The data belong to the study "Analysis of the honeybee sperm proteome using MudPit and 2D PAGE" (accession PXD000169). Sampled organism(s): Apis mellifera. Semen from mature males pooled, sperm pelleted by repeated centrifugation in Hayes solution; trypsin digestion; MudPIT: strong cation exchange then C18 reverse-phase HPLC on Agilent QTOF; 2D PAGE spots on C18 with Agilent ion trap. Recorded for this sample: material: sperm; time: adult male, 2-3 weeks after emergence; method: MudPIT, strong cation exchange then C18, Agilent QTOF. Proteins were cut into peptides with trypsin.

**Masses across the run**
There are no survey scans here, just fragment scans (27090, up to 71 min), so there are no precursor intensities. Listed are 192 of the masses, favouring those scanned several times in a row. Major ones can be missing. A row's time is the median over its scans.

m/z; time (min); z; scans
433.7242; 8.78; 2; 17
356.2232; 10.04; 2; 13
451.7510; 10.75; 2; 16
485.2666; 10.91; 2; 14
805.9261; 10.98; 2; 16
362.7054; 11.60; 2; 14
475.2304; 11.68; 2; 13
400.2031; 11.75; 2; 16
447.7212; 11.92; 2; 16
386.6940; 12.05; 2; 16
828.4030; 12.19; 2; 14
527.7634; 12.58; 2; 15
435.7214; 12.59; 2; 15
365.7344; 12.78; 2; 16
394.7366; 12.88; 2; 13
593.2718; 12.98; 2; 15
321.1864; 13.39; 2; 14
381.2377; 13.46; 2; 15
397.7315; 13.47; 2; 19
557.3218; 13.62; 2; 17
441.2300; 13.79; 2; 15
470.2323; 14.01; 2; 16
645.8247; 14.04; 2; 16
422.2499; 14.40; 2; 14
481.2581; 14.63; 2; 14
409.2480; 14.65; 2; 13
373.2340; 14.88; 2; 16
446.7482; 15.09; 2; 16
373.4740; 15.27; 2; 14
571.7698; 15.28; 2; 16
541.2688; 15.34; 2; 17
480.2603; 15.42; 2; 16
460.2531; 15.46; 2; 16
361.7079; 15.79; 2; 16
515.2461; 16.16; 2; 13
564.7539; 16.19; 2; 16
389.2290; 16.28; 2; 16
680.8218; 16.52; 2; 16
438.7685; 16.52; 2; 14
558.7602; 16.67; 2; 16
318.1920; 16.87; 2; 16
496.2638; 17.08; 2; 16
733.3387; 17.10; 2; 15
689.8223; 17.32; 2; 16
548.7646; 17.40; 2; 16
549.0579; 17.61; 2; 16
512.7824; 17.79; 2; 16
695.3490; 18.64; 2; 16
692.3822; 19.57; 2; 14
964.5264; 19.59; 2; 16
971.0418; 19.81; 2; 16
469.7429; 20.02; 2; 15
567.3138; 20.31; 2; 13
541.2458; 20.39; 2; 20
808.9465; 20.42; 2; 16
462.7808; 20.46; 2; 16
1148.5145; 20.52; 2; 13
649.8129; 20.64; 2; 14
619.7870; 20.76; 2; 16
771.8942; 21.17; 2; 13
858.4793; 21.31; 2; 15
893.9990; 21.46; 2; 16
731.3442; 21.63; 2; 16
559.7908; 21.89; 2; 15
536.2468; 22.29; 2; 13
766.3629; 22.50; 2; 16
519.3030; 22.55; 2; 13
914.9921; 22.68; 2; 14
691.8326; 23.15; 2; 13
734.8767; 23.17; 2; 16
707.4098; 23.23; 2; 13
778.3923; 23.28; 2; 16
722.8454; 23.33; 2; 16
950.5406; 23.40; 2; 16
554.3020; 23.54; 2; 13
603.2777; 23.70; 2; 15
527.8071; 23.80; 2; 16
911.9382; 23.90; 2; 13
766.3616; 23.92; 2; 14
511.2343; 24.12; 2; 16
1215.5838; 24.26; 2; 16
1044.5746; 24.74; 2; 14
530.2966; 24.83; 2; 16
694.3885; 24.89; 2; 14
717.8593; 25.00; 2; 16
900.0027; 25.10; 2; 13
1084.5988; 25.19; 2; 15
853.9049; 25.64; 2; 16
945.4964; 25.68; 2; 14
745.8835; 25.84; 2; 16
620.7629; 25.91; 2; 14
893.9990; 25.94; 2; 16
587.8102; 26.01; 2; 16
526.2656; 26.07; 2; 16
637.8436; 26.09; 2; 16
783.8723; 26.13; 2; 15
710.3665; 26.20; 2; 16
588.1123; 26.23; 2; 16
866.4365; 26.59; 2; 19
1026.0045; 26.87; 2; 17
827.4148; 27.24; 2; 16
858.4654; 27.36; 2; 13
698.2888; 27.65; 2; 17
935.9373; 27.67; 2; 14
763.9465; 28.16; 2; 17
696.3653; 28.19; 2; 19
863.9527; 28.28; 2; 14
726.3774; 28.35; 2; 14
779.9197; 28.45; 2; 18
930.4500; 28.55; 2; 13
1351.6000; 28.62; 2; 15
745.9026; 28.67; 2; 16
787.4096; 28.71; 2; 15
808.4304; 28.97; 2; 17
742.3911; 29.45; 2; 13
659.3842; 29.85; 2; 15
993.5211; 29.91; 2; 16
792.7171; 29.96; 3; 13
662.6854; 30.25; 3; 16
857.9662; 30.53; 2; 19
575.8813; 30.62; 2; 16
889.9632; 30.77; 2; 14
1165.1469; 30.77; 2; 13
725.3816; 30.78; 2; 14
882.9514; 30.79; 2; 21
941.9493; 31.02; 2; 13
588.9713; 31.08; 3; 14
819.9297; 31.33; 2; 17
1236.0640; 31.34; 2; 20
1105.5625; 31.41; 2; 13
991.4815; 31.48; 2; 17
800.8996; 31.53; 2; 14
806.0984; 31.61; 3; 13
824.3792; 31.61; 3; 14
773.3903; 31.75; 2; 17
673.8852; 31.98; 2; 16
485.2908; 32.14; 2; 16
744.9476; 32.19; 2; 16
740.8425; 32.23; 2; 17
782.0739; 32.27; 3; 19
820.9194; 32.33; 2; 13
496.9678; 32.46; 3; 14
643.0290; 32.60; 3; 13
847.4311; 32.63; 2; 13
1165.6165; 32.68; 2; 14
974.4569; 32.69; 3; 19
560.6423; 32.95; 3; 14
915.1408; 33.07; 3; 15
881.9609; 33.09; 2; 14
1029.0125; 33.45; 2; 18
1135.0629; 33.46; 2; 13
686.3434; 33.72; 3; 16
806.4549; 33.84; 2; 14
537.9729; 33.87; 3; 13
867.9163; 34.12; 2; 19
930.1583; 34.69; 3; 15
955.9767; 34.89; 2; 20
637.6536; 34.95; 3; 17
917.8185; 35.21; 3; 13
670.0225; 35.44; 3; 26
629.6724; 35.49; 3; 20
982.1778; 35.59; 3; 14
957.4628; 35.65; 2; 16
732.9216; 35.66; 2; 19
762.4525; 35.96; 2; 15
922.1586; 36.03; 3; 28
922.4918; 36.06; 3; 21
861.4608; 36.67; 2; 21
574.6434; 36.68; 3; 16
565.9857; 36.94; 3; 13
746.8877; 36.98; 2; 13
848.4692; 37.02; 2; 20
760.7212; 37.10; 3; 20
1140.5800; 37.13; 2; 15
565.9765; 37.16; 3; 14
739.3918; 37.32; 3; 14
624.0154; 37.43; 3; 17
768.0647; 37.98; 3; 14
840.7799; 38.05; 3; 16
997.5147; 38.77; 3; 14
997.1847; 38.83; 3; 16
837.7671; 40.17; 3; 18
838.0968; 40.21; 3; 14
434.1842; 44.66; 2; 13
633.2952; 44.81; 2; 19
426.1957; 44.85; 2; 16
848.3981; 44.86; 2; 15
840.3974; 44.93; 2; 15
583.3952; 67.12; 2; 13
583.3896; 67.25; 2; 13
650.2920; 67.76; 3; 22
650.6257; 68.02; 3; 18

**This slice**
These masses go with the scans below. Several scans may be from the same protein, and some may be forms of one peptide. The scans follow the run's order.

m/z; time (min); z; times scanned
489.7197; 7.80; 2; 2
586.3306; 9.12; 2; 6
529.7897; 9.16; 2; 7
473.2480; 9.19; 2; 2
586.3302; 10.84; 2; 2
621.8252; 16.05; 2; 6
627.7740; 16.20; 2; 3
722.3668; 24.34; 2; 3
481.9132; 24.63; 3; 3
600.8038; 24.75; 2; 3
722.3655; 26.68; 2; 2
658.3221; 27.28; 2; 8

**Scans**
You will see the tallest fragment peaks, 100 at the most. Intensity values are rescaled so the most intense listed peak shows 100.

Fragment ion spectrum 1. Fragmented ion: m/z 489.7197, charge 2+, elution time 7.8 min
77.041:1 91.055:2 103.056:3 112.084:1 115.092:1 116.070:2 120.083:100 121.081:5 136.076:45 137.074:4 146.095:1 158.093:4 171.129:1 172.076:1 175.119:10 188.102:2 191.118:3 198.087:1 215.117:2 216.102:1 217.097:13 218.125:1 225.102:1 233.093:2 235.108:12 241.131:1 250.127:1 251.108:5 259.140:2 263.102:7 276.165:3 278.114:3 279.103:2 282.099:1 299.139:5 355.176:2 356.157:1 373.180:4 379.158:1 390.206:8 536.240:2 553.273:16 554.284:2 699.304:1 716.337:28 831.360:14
Call: FDYYNTR
Match confidence: confident, 99%
Peak identities:
ion	m/z
Imm-R-17	112.084
Imm-F	120.083
Imm-Y	136.076
y1-17	158.093
y1	175.119
int(NT-28)	188.102
int(NT-18)	198.087
int(NT)	216.102
a2	235.108
y2-17	259.140
b2	263.102
y2	276.165
int(YN)	278.114
y3-17	373.180
int(YNT)	379.158
y3	390.206
y4-17	536.240
y4	553.273
y4 13C	554.284
y5-17	699.304
y5	716.337
y6	831.360

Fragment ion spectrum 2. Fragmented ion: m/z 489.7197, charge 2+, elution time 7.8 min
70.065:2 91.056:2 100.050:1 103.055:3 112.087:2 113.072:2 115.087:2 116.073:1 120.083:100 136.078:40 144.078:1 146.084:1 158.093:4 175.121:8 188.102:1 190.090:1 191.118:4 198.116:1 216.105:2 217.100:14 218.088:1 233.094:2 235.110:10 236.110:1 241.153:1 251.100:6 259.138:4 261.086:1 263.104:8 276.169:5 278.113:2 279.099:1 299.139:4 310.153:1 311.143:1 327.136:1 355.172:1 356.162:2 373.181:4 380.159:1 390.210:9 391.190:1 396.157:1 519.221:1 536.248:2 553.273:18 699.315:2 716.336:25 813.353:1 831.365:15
Same precursor as scan 1 and at about the same time. The peaks in common include scan 1's b2, y1, y2, y3, y4, y5 and y6.
Call: FDYYNTR
Match confidence: confident, 99%
Peak identities:
ion	m/z
Imm-R-17	112.087
Imm-F	120.083
Imm-Y	136.078
y1-17	158.093
y1	175.121
a2	235.110
a2 13C	236.110
int(DY-28)	251.100
y2-17	259.138
b2	263.104
y2	276.169
int(YN)	278.113
int(DY)	279.099
int(YY-28)	299.139
int(YY)	327.136
y3-17	373.181
y3	390.210
y4-17	536.248
y4	553.273
y5-17	699.315
y5	716.336
y6-18	813.353
y6	831.365

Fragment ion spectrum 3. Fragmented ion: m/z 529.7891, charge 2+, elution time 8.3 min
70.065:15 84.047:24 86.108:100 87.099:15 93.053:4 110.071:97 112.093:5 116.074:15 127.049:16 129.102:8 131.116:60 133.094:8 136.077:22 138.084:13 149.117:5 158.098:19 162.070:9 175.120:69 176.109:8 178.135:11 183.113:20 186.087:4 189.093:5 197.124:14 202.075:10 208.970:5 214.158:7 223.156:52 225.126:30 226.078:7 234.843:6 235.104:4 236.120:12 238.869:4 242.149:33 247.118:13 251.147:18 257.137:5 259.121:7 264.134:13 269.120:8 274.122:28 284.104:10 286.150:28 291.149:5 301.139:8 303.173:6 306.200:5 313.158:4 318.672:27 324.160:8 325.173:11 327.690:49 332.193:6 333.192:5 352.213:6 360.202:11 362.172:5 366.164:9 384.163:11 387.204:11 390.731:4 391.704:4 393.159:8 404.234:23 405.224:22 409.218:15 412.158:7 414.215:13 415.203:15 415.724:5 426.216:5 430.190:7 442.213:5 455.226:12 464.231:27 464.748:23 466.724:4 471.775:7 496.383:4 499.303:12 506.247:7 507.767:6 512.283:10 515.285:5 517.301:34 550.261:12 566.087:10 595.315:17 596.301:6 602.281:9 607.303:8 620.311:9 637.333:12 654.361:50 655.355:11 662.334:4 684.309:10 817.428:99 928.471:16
Call: LQYHLTQR
Match confidence: confident, 99%
Peak identities:
ion	m/z
Imm-H	110.071
Imm-Y	136.077
y1-17	158.098
y1	175.120
a2	214.158
int(HL-28)	223.156
b2-17	225.126
b2	242.149
int(HL)	251.147
y2-17	286.150
y2	303.173
y5-18(2+)	318.672
y5(2+)	327.690
b3-18	387.204
y3	404.234
b3	405.224
y6(2+)	409.218
int(YHL)	414.215
y7-18(2+)	464.231
y7-17(2+)	464.748
y4-18	499.303
y4	517.301
b5-18	637.333
y5	654.361
b5	655.355
y6	817.428
y7-17	928.471

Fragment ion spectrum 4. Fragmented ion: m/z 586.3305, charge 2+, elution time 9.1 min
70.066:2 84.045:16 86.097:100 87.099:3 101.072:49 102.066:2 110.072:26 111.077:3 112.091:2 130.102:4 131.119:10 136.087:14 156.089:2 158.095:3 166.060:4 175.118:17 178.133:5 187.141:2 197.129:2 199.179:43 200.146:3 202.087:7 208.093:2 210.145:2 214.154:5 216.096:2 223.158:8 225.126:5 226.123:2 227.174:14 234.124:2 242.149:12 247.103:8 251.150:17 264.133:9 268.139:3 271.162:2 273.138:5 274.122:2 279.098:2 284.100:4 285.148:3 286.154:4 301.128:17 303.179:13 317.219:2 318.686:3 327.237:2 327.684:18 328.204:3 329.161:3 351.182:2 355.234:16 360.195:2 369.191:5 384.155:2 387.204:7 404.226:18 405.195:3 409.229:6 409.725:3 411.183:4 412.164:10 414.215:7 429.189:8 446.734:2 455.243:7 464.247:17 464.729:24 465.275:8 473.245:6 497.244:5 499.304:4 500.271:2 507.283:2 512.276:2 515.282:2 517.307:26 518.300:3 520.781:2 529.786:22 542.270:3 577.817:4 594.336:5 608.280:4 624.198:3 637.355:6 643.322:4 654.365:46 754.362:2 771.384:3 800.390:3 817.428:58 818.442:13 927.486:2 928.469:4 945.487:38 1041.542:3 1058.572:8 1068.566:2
Relative to scan 3, this peptide measures about 113.08 Da heavier. The peaks in common include scan 3's y1, y2, y3, y4, y5, y5(2+) and y6. Moved by the same mass: that scan's b2 to 355.234 (b3 here), b3 to 518.300 (b4 here).
Call: ILQYHLTQR
Match confidence: confident, 99%
Peak identities:
ion	m/z
Imm-Q-17	84.045
Imm-L/I	86.097
Imm-L/I 13C	87.099
Imm-Q	101.072
Imm-H	110.072
Imm-H 13C	111.077
y1-17	158.095
y1	175.118
a2	199.179
int(LQ-28)	214.154
int(HL-28)	223.158
b2	227.174
int(LQ)	242.149
int(HL)	251.150
int(YH-28)	273.138
y2-17	286.154
int(YH)	301.128
y2	303.179
y5-18(2+)	318.686
a3	327.237
y5(2+)	327.684
b3	355.234
y3-17	387.204
y3	404.226
int(YHL)	414.215
int(QYH)	429.189
y7-18(2+)	464.247
y7-17(2+)	464.729
y7(2+)	473.245
y4-18	499.304
y4	517.307
b4	518.300
y8-18(2+)	520.781
y8(2+)	529.786
int(LQYH)	542.270
parent-17(2+)	577.817
b5-18	637.355
y5	654.365
y6-17	800.390
y6	817.428
y6 13C	818.442
y7-18	927.486
y7-17	928.469
y7	945.487
y8-17	1041.542
y8	1058.572

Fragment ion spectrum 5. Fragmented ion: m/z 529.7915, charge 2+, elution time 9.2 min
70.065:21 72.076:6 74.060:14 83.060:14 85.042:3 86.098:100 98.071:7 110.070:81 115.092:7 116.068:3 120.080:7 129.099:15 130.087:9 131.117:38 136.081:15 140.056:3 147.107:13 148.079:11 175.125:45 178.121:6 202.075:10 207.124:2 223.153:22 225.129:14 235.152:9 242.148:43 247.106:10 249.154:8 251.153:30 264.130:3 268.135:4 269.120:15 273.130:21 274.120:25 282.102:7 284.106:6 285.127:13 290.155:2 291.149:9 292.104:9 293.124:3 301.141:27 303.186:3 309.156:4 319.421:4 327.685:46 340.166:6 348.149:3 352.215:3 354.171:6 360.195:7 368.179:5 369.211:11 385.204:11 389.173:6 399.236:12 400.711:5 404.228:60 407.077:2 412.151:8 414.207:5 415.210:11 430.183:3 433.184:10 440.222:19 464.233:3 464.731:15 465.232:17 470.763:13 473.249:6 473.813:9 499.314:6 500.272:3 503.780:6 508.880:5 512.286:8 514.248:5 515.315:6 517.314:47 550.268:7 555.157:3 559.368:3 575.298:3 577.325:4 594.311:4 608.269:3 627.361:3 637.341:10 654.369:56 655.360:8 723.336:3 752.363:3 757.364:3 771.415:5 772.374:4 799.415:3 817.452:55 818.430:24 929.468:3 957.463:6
The same precursor as scan 3. The peaks in common include that scan's b2, b5, y1, y3, y4, y5 and y5(2+).
Call: LQYHLTQR
Match confidence: confident, 99%
Peak identities:
ion	m/z
Imm-T	74.060
Imm-L/I	86.098
Imm-H	110.070
y1	175.125
int(HL-28)	223.153
b2-17	225.129
b2	242.148
int(HL)	251.153
y2	303.186
y5(2+)	327.685
y6-17(2+)	400.711
y3	404.228
y7-18(2+)	464.233
y7-17(2+)	464.731
y7-17(2+) 13C	465.232
y7(2+)	473.249
y4-18	499.314
y4-17	500.272
y4	517.314
a5	627.361
b5-18	637.341
y5	654.369
b5	655.360
y6-18	799.415
y6	817.452

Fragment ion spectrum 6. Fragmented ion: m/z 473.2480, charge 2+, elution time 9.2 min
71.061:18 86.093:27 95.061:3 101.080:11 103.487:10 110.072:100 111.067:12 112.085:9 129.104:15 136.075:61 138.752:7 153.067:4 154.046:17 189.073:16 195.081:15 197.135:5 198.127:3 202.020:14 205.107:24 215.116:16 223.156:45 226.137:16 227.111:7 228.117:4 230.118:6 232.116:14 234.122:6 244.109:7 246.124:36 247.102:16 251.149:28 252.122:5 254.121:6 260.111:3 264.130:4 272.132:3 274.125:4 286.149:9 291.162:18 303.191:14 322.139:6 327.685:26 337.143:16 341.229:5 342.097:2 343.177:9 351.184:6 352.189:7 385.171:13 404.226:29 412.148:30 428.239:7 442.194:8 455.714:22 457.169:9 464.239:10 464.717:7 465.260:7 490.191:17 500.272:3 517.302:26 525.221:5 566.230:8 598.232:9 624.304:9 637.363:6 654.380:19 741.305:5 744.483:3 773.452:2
Compared with scan 3, this peptide measures about 113.08 Da lighter. Shared peaks include scan 3's y3, y4 and y5(2+).
Call: QYHLTQR
Match confidence: confident, 98%
Peak identities:
ion	m/z
Imm-L/I	86.093
Imm-H	110.072
Imm-R-17	112.085
Imm-Y	136.075
a2	264.130
b2-18	274.125
y2-17	286.149
y5(2+)	327.685
y3	404.226
b3-17	412.148
parent-18(2+)	464.239
parent-17(2+)	464.717
y4-17	500.272
y4	517.302
y5-17	637.363
y5	654.380

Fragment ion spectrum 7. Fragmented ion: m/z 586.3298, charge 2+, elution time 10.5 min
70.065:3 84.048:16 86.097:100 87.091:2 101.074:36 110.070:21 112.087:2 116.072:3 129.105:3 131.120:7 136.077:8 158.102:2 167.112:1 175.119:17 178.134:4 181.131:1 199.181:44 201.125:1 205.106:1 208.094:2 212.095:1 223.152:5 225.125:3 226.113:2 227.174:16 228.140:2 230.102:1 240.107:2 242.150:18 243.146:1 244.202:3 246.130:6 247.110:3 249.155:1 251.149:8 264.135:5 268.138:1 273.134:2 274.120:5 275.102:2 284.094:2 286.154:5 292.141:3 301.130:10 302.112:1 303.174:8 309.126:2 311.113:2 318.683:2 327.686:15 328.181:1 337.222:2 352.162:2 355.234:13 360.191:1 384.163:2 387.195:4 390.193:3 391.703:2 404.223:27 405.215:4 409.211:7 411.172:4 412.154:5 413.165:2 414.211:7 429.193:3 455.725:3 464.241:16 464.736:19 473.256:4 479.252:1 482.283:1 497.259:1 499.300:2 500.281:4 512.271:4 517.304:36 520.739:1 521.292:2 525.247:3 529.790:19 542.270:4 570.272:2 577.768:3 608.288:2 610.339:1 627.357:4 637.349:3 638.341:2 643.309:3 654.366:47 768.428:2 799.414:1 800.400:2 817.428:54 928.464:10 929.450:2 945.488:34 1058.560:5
The same precursor as scan 4. The peaks in common include that scan's y4, y5, y5(2+), y6, y7, y7(2+), y8 and y8(2+).
Call: ILQYHLTQR
Match confidence: confident, 99%
Peak identities:
ion	m/z
Imm-L/I	86.097
Imm-H	110.070
Imm-R-17	112.087
Imm-Y	136.077
y1	175.119
a2	199.181
int(HL-28)	223.152
b2	227.174
int(LQ)	242.150
int(HL)	251.149
int(YH-28)	273.134
y2-17	286.154
int(YH)	301.130
y2	303.174
y5-18(2+)	318.683
y5(2+)	327.686
b5(2+)	328.181
b3-18	337.222
b3	355.234
y3-17	387.195
y3	404.223
int(LQY)	405.215
y6(2+)	409.211
int(YHL)	414.211
int(QYH)	429.193
y7-18(2+)	464.241
y7-17(2+)	464.736
y7(2+)	473.256
y4-18	499.300
b4-18	500.281
y4	517.304
y8(2+)	529.790
int(LQYH)	542.270
b5-18	637.349
b5-17	638.341
y5	654.366
b6	768.428
y6-18	799.414
y6-17	800.400
y6	817.428
y7-17	928.464
y7	945.488
y8	1058.560

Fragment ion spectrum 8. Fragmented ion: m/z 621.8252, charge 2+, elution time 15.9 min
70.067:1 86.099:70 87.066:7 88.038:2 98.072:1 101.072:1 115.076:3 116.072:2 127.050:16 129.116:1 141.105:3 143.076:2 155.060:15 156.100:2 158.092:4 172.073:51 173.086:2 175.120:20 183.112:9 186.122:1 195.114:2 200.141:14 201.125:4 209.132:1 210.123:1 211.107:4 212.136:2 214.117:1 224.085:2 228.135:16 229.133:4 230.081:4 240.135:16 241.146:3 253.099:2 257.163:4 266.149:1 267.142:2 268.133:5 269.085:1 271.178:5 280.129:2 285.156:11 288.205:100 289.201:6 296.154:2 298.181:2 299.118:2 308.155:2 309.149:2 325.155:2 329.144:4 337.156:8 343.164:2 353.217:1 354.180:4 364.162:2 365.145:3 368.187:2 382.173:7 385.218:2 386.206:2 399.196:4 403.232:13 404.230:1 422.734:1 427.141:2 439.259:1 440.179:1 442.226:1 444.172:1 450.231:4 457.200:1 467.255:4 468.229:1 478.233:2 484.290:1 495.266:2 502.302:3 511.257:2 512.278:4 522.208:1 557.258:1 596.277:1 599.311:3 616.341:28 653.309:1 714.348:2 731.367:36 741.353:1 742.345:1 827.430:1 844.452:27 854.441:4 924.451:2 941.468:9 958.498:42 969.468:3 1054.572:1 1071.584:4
Call: GNINLDNVDIR
Match confidence: confident, 99%
Peak identities:
ion	m/z
Imm-L/I	86.099
Imm-D	88.038
Imm-R	129.116
y1-17	158.092
b2	172.073
y1	175.120
int(NV-28)	186.122
int(NI-28)	200.141
int(NV)	214.117
int(NI)	228.135
int(DN)	230.081
a3	257.163
b3-18	267.142
b3-17	268.133
y2-17	271.178
b3	285.156
y2	288.205
int(DNV)	329.144
int(NLD)	343.164
b4-17	382.173
y3-18	385.218
y3-17	386.206
b4	399.196
y3	403.232
y3 13C	404.230
y7(2+)	422.734
int(LDNV)	442.226
int(DNVD)	444.172
int(NLDN)	457.200
y4-18	484.290
b5-17	495.266
y4	502.302
b5	512.278
y5-17	599.311
y5	616.341
y6-17	714.348
y6	731.367
b7	741.353
b7 13C	742.345
y7-17	827.430
y7	844.452
y8-17	941.468
y8	958.498
y9-17	1054.572
y9	1071.584

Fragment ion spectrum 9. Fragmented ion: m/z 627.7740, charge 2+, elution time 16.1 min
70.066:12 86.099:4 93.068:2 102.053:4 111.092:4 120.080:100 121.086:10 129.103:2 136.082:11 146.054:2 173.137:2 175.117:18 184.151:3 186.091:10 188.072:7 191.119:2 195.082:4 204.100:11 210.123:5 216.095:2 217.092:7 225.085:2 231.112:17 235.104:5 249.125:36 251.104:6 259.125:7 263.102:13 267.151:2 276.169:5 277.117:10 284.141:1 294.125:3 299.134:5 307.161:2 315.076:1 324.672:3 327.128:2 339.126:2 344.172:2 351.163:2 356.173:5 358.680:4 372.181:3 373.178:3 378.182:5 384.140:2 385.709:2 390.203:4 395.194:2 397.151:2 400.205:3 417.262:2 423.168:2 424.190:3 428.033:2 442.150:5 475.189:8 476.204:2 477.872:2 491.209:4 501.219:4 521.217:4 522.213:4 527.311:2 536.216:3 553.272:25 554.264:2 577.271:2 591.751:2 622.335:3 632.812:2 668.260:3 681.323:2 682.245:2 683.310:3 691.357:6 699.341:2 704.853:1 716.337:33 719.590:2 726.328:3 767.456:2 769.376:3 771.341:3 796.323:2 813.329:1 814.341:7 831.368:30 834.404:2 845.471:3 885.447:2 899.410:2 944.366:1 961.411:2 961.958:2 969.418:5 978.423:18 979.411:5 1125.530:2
Against scan 1, the neutral mass is about 276.11 Da heavier. Recurring here: that scan's y1, y2, y3, y4, y5 and y6.
Call: EFFDYYNTR
Match confidence: confident, 99%
Peak identities:
ion	m/z
a1	102.053
Imm-F	120.080
Imm-F 13C	121.086
y1	175.117
int(NT)	216.095
a2	249.125
int(FD)	263.102
y2	276.169
b2	277.117
y5(2+)	358.680
y3-17	373.178
y3	390.203
b3	424.190
b4-18	521.217
y4	553.272
y8-18(2+)	554.264
y5	716.337
y6-18	813.329
y6-17	814.341
y6	831.368
b7-18	961.411
y7	978.423
b7	979.411
y8	1125.530

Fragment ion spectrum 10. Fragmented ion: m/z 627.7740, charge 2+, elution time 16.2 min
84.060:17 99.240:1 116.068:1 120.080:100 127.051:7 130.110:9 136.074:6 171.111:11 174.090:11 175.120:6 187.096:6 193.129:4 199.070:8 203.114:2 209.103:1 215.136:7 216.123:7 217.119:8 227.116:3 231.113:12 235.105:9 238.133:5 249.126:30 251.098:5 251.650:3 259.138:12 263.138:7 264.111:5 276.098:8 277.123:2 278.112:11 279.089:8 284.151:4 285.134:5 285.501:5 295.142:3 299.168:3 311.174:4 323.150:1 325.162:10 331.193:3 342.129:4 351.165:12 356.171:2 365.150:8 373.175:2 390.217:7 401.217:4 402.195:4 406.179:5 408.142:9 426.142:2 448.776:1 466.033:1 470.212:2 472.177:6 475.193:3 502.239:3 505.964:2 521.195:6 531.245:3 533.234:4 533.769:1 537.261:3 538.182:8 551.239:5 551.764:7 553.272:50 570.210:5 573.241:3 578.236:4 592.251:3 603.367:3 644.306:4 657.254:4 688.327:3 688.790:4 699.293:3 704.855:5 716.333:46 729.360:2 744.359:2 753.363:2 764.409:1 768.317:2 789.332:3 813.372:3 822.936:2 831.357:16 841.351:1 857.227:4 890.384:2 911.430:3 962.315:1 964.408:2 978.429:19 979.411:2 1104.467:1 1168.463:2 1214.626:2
The same precursor as scan 9 and at about the same time. The peaks in common include that scan's b2, b7, y1, y4, y5, y6 and y7.
Call: EFFDYYNTR
Match confidence: confident, 99%
Peak identities:
ion	m/z
Imm-F	120.080
Imm-Y	136.074
y1	175.120
a2	249.126
y2-17	259.138
b2	277.123
int(YN)	278.112
int(FF)	295.142
y3-17	373.175
y3	390.217
b3-18	406.179
b4-18	521.195
y4	553.272
int(FFDY)	573.241
y5-17	699.293
y5	716.333
y6-18	813.372
y6	831.357
y7	978.429
b7	979.411

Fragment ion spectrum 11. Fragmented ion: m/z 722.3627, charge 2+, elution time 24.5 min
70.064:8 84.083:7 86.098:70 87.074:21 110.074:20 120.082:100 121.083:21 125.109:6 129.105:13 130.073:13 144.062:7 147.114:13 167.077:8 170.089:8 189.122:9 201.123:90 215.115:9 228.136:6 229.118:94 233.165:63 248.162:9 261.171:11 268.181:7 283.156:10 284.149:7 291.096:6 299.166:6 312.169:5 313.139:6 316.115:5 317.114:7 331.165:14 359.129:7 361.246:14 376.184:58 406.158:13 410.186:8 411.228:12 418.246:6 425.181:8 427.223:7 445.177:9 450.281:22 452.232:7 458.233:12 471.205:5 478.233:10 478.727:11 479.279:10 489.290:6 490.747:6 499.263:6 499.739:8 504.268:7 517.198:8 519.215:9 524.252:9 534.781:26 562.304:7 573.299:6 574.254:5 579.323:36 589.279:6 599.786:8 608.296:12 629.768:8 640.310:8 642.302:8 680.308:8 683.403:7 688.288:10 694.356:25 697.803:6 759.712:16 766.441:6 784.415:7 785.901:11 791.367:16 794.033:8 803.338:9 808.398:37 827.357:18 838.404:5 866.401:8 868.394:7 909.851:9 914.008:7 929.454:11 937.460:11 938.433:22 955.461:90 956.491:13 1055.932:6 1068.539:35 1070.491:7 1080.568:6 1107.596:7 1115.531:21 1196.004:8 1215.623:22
Call: DLFIFNDEFRK
Match confidence: confident, 99%
Peak identities:
ion	m/z
Imm-K-17	84.083
Imm-L/I	86.098
Imm-F	120.082
Imm-F 13C	121.083
y1-18	129.105
y1	147.114
a2	201.123
b2	229.118
b3	376.184
y3	450.281
y7(2+)	478.233
y7(2+) 13C	478.727
y8(2+)	534.781
y4-17	562.304
y4	579.323
y9-17(2+)	599.786
y9(2+)	608.296
b10-18(2+)	640.310
y5	694.356
y6-17	791.367
y6	808.398
y7-18	937.460
y7-17	938.433
y7	955.461
y8	1068.539
y9	1215.623

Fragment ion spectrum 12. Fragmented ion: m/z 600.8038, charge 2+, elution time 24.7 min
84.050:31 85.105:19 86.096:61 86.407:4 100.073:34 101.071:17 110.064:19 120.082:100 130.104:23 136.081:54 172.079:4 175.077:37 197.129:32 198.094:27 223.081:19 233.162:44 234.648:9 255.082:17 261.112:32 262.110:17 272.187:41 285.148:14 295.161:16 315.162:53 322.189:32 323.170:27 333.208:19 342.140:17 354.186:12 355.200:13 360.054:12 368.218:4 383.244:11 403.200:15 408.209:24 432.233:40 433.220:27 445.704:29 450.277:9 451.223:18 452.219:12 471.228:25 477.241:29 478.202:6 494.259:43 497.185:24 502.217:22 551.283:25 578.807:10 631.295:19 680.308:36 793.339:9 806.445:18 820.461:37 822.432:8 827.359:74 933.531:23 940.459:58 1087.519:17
Call: LFIFNDEFR
Match confidence: confident, 99%
Peak identities:
ion	m/z
Imm-L/I	86.096
Imm-F	120.082
a2	233.162
y2	322.189
y3-18	433.220
y3	451.223
y5	680.308
y6	827.359
y7	940.459
y8	1087.519

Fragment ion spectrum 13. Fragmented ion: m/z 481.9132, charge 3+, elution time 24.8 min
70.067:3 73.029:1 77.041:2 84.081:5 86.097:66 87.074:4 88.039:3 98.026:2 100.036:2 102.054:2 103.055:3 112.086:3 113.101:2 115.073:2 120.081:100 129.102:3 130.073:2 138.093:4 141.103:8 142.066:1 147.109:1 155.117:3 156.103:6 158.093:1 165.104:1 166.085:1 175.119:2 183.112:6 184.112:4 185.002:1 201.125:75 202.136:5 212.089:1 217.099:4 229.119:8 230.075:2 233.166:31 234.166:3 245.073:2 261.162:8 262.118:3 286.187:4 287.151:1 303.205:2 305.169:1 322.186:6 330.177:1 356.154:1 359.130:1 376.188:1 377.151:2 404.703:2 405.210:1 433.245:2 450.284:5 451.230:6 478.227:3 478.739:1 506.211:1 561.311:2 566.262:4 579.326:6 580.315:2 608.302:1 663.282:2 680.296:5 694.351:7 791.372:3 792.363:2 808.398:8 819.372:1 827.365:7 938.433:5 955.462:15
Same neutral mass as scan 11, in a different charge state and at about the same time. Shared peaks include scan 11's y1, y3, y4, y5, y6, y7, y7(2+) and y9(2+).
Call: DLFIFNDEFRK
Match confidence: confident, 99%
Peak identities:
ion	m/z
Imm-K-17	84.081
Imm-L/I	86.097
a1	88.039
Imm-E	102.054
Imm-R-17	112.086
Imm-F	120.081
y1-18	129.102
y1	147.109
a2	201.125
b2	229.119
int(ND)	230.075
int(LF-28)	233.166
int(LF-28) 13C	234.166
int(DE)	245.073
int(LF)	261.162
int(FN)	262.118
y2-17	286.187
b3	376.188
int(FND)	377.151
y6(2+)	404.703
y6(2+) 13C	405.210
y3	450.284
y7(2+)	478.227
y4-18	561.311
y4	579.326
y9(2+)	608.302
y5	694.351
y6-17	791.372
y6-17 13C	792.363
y6	808.398
y7-17	938.433
y7	955.462

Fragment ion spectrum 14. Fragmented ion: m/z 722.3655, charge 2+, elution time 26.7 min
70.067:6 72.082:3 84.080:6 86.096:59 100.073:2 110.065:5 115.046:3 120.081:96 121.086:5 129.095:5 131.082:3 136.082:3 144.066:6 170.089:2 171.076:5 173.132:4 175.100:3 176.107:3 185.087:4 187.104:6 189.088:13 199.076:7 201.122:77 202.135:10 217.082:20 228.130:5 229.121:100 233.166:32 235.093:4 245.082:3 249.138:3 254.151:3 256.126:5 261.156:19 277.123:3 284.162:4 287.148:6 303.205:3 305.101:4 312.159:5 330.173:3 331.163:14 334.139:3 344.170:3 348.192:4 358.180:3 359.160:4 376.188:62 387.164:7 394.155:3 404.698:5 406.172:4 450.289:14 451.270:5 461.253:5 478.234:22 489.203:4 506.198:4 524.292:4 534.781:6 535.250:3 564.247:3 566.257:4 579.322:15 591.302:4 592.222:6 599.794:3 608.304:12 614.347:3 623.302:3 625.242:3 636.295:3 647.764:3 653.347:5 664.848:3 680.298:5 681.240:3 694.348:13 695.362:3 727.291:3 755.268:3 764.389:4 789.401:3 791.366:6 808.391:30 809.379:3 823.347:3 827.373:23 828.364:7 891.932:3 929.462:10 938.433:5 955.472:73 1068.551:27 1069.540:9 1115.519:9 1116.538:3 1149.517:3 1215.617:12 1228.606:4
Same neutral mass as scan 13, at another charge, but 2 min later. Shared peaks include that scan's y3, y4, y5, y6, y6(2+), y7, y7(2+) and y9(2+).
Call: DLFIFNDEFRK
Match confidence: confident, 99%
Peak identities:
ion	m/z
Imm-K-17	84.080
Imm-L/I	86.096
Imm-F	120.081
Imm-F 13C	121.086
a2	201.122
b2	229.121
int(LF-28)	233.166
int(LF)	261.156
int(EF)	277.123
y2	303.205
a3	348.192
b3-18	358.180
b3	376.188
y6(2+)	404.698
y3	450.289
y7(2+)	478.234
y8(2+)	534.781
y4	579.322
y9-17(2+)	599.794
y9(2+)	608.304
y10(2+)	664.848
y5	694.348
y5 13C	695.362
y6-17	791.366
y6	808.391
y7-17	938.433
y7	955.472
y8	1068.551
y8 13C	1069.540
y9	1215.617

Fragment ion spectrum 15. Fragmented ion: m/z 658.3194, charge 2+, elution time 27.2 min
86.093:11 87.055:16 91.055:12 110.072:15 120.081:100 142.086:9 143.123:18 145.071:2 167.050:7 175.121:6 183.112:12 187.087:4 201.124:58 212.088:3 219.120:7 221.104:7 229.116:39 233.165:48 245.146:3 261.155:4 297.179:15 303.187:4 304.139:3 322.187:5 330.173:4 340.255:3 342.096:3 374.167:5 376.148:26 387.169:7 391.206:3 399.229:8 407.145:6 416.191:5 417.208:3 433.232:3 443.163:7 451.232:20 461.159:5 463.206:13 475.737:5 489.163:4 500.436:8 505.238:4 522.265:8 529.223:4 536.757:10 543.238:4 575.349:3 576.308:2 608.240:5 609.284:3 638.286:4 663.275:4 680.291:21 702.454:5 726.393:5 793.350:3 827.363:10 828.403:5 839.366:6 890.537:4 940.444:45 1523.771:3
Compared with scan 12, this peptide measures about 115.03 Da heavier. The peaks in common include that scan's y2, y3, y6 and y7.
Call: DLFIFNDEFR
Match confidence: confident, 99%
Peak identities:
ion	m/z
Imm-L/I	86.093
Imm-N	87.055
Imm-F	120.081
y1	175.121
a2	201.124
b2	229.116
int(LF-28)	233.165
int(LF)	261.155
y2	322.187
y3-18	433.232
y3	451.232
int(FIFN)	522.265
y5-17	663.275
y5	680.291
y6	827.363
y7	940.444

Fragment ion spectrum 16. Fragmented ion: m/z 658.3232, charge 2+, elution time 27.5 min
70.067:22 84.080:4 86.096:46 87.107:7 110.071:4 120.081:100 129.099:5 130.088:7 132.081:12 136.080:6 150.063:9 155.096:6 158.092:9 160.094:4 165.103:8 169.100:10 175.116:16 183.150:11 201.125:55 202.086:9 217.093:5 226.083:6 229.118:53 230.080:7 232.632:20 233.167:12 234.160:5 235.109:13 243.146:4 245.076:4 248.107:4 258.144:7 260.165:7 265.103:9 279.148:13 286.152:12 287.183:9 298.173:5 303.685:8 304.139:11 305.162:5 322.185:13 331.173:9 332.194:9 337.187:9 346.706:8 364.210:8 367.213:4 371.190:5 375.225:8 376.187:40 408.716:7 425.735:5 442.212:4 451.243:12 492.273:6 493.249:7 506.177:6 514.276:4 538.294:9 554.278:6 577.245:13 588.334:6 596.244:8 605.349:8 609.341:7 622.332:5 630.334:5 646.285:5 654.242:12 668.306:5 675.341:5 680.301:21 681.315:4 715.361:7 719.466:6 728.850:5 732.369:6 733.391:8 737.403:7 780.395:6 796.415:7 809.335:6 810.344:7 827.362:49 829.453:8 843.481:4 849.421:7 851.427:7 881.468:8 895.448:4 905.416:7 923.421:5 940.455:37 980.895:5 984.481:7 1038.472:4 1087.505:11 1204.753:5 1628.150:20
Same precursor as scan 15 and at about the same time. Shared peaks include that scan's b2, y1, y2, y3, y5, y6 and y7.
Call: DLFIFNDEFR
Match confidence: probable, 90%
Peak identities:
ion	m/z
Imm-L/I	86.096
Imm-F	120.081
y1-17	158.092
y1	175.116
a2	201.125
b2	229.118
int(ND)	230.080
int(DE)	245.076
y2-17	305.162
y2	322.185
b3	376.187
y3	451.243
y5	680.301
y5 13C	681.315
b6-18	732.369
y6-18	809.335
y6-17	810.344
y6	827.362
y7-17	923.421
y7	940.455
y8	1087.505

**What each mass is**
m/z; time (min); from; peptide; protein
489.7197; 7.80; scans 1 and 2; FDYYNTR; Multiple inositol polyphosphate phosphatase 1 (A0A7M7G9X0)
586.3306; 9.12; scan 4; ILQYHLTQR; Multiple inositol polyphosphate phosphatase 1 (A0A7M7G9X0)
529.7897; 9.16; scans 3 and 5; LQYHLTQR; Multiple inositol polyphosphate phosphatase 1 (A0A7M7G9X0)
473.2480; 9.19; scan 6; QYHLTQR; Multiple inositol polyphosphate phosphatase 1 (A0A7M7G9X0)
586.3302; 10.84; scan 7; ILQYHLTQR; Multiple inositol polyphosphate phosphatase 1 (A0A7M7G9X0)
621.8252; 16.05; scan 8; GNINLDNVDIR; Multiple inositol polyphosphate phosphatase 1 (A0A7M7G9X0)
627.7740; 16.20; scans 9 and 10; EFFDYYNTR; Multiple inositol polyphosphate phosphatase 1 (A0A7M7G9X0)
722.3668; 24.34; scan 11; DLFIFNDEFRK; Multiple inositol polyphosphate phosphatase 1 (A0A7M7G9X0)
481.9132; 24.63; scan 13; DLFIFNDEFRK; Multiple inositol polyphosphate phosphatase 1 (A0A7M7G9X0)
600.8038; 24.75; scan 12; LFIFNDEFR; Multiple inositol polyphosphate phosphatase 1 (A0A7M7G9X0)
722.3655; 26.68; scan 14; DLFIFNDEFRK; Multiple inositol polyphosphate phosphatase 1 (A0A7M7G9X0)
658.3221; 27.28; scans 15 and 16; DLFIFNDEFR; Multiple inositol polyphosphate phosphatase 1 (A0A7M7G9X0)

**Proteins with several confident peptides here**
- Scans 1, 2, 3, 4, 5, 6, 7, 8, 9, 10, 11, 12, 13, 14, 15 and 16: 9 peptides of Multiple inositol polyphosphate phosphatase 1 (100578307, A0A7M7G9X0). These scans cover residues 188-198 and 205-233 of its 446 residues.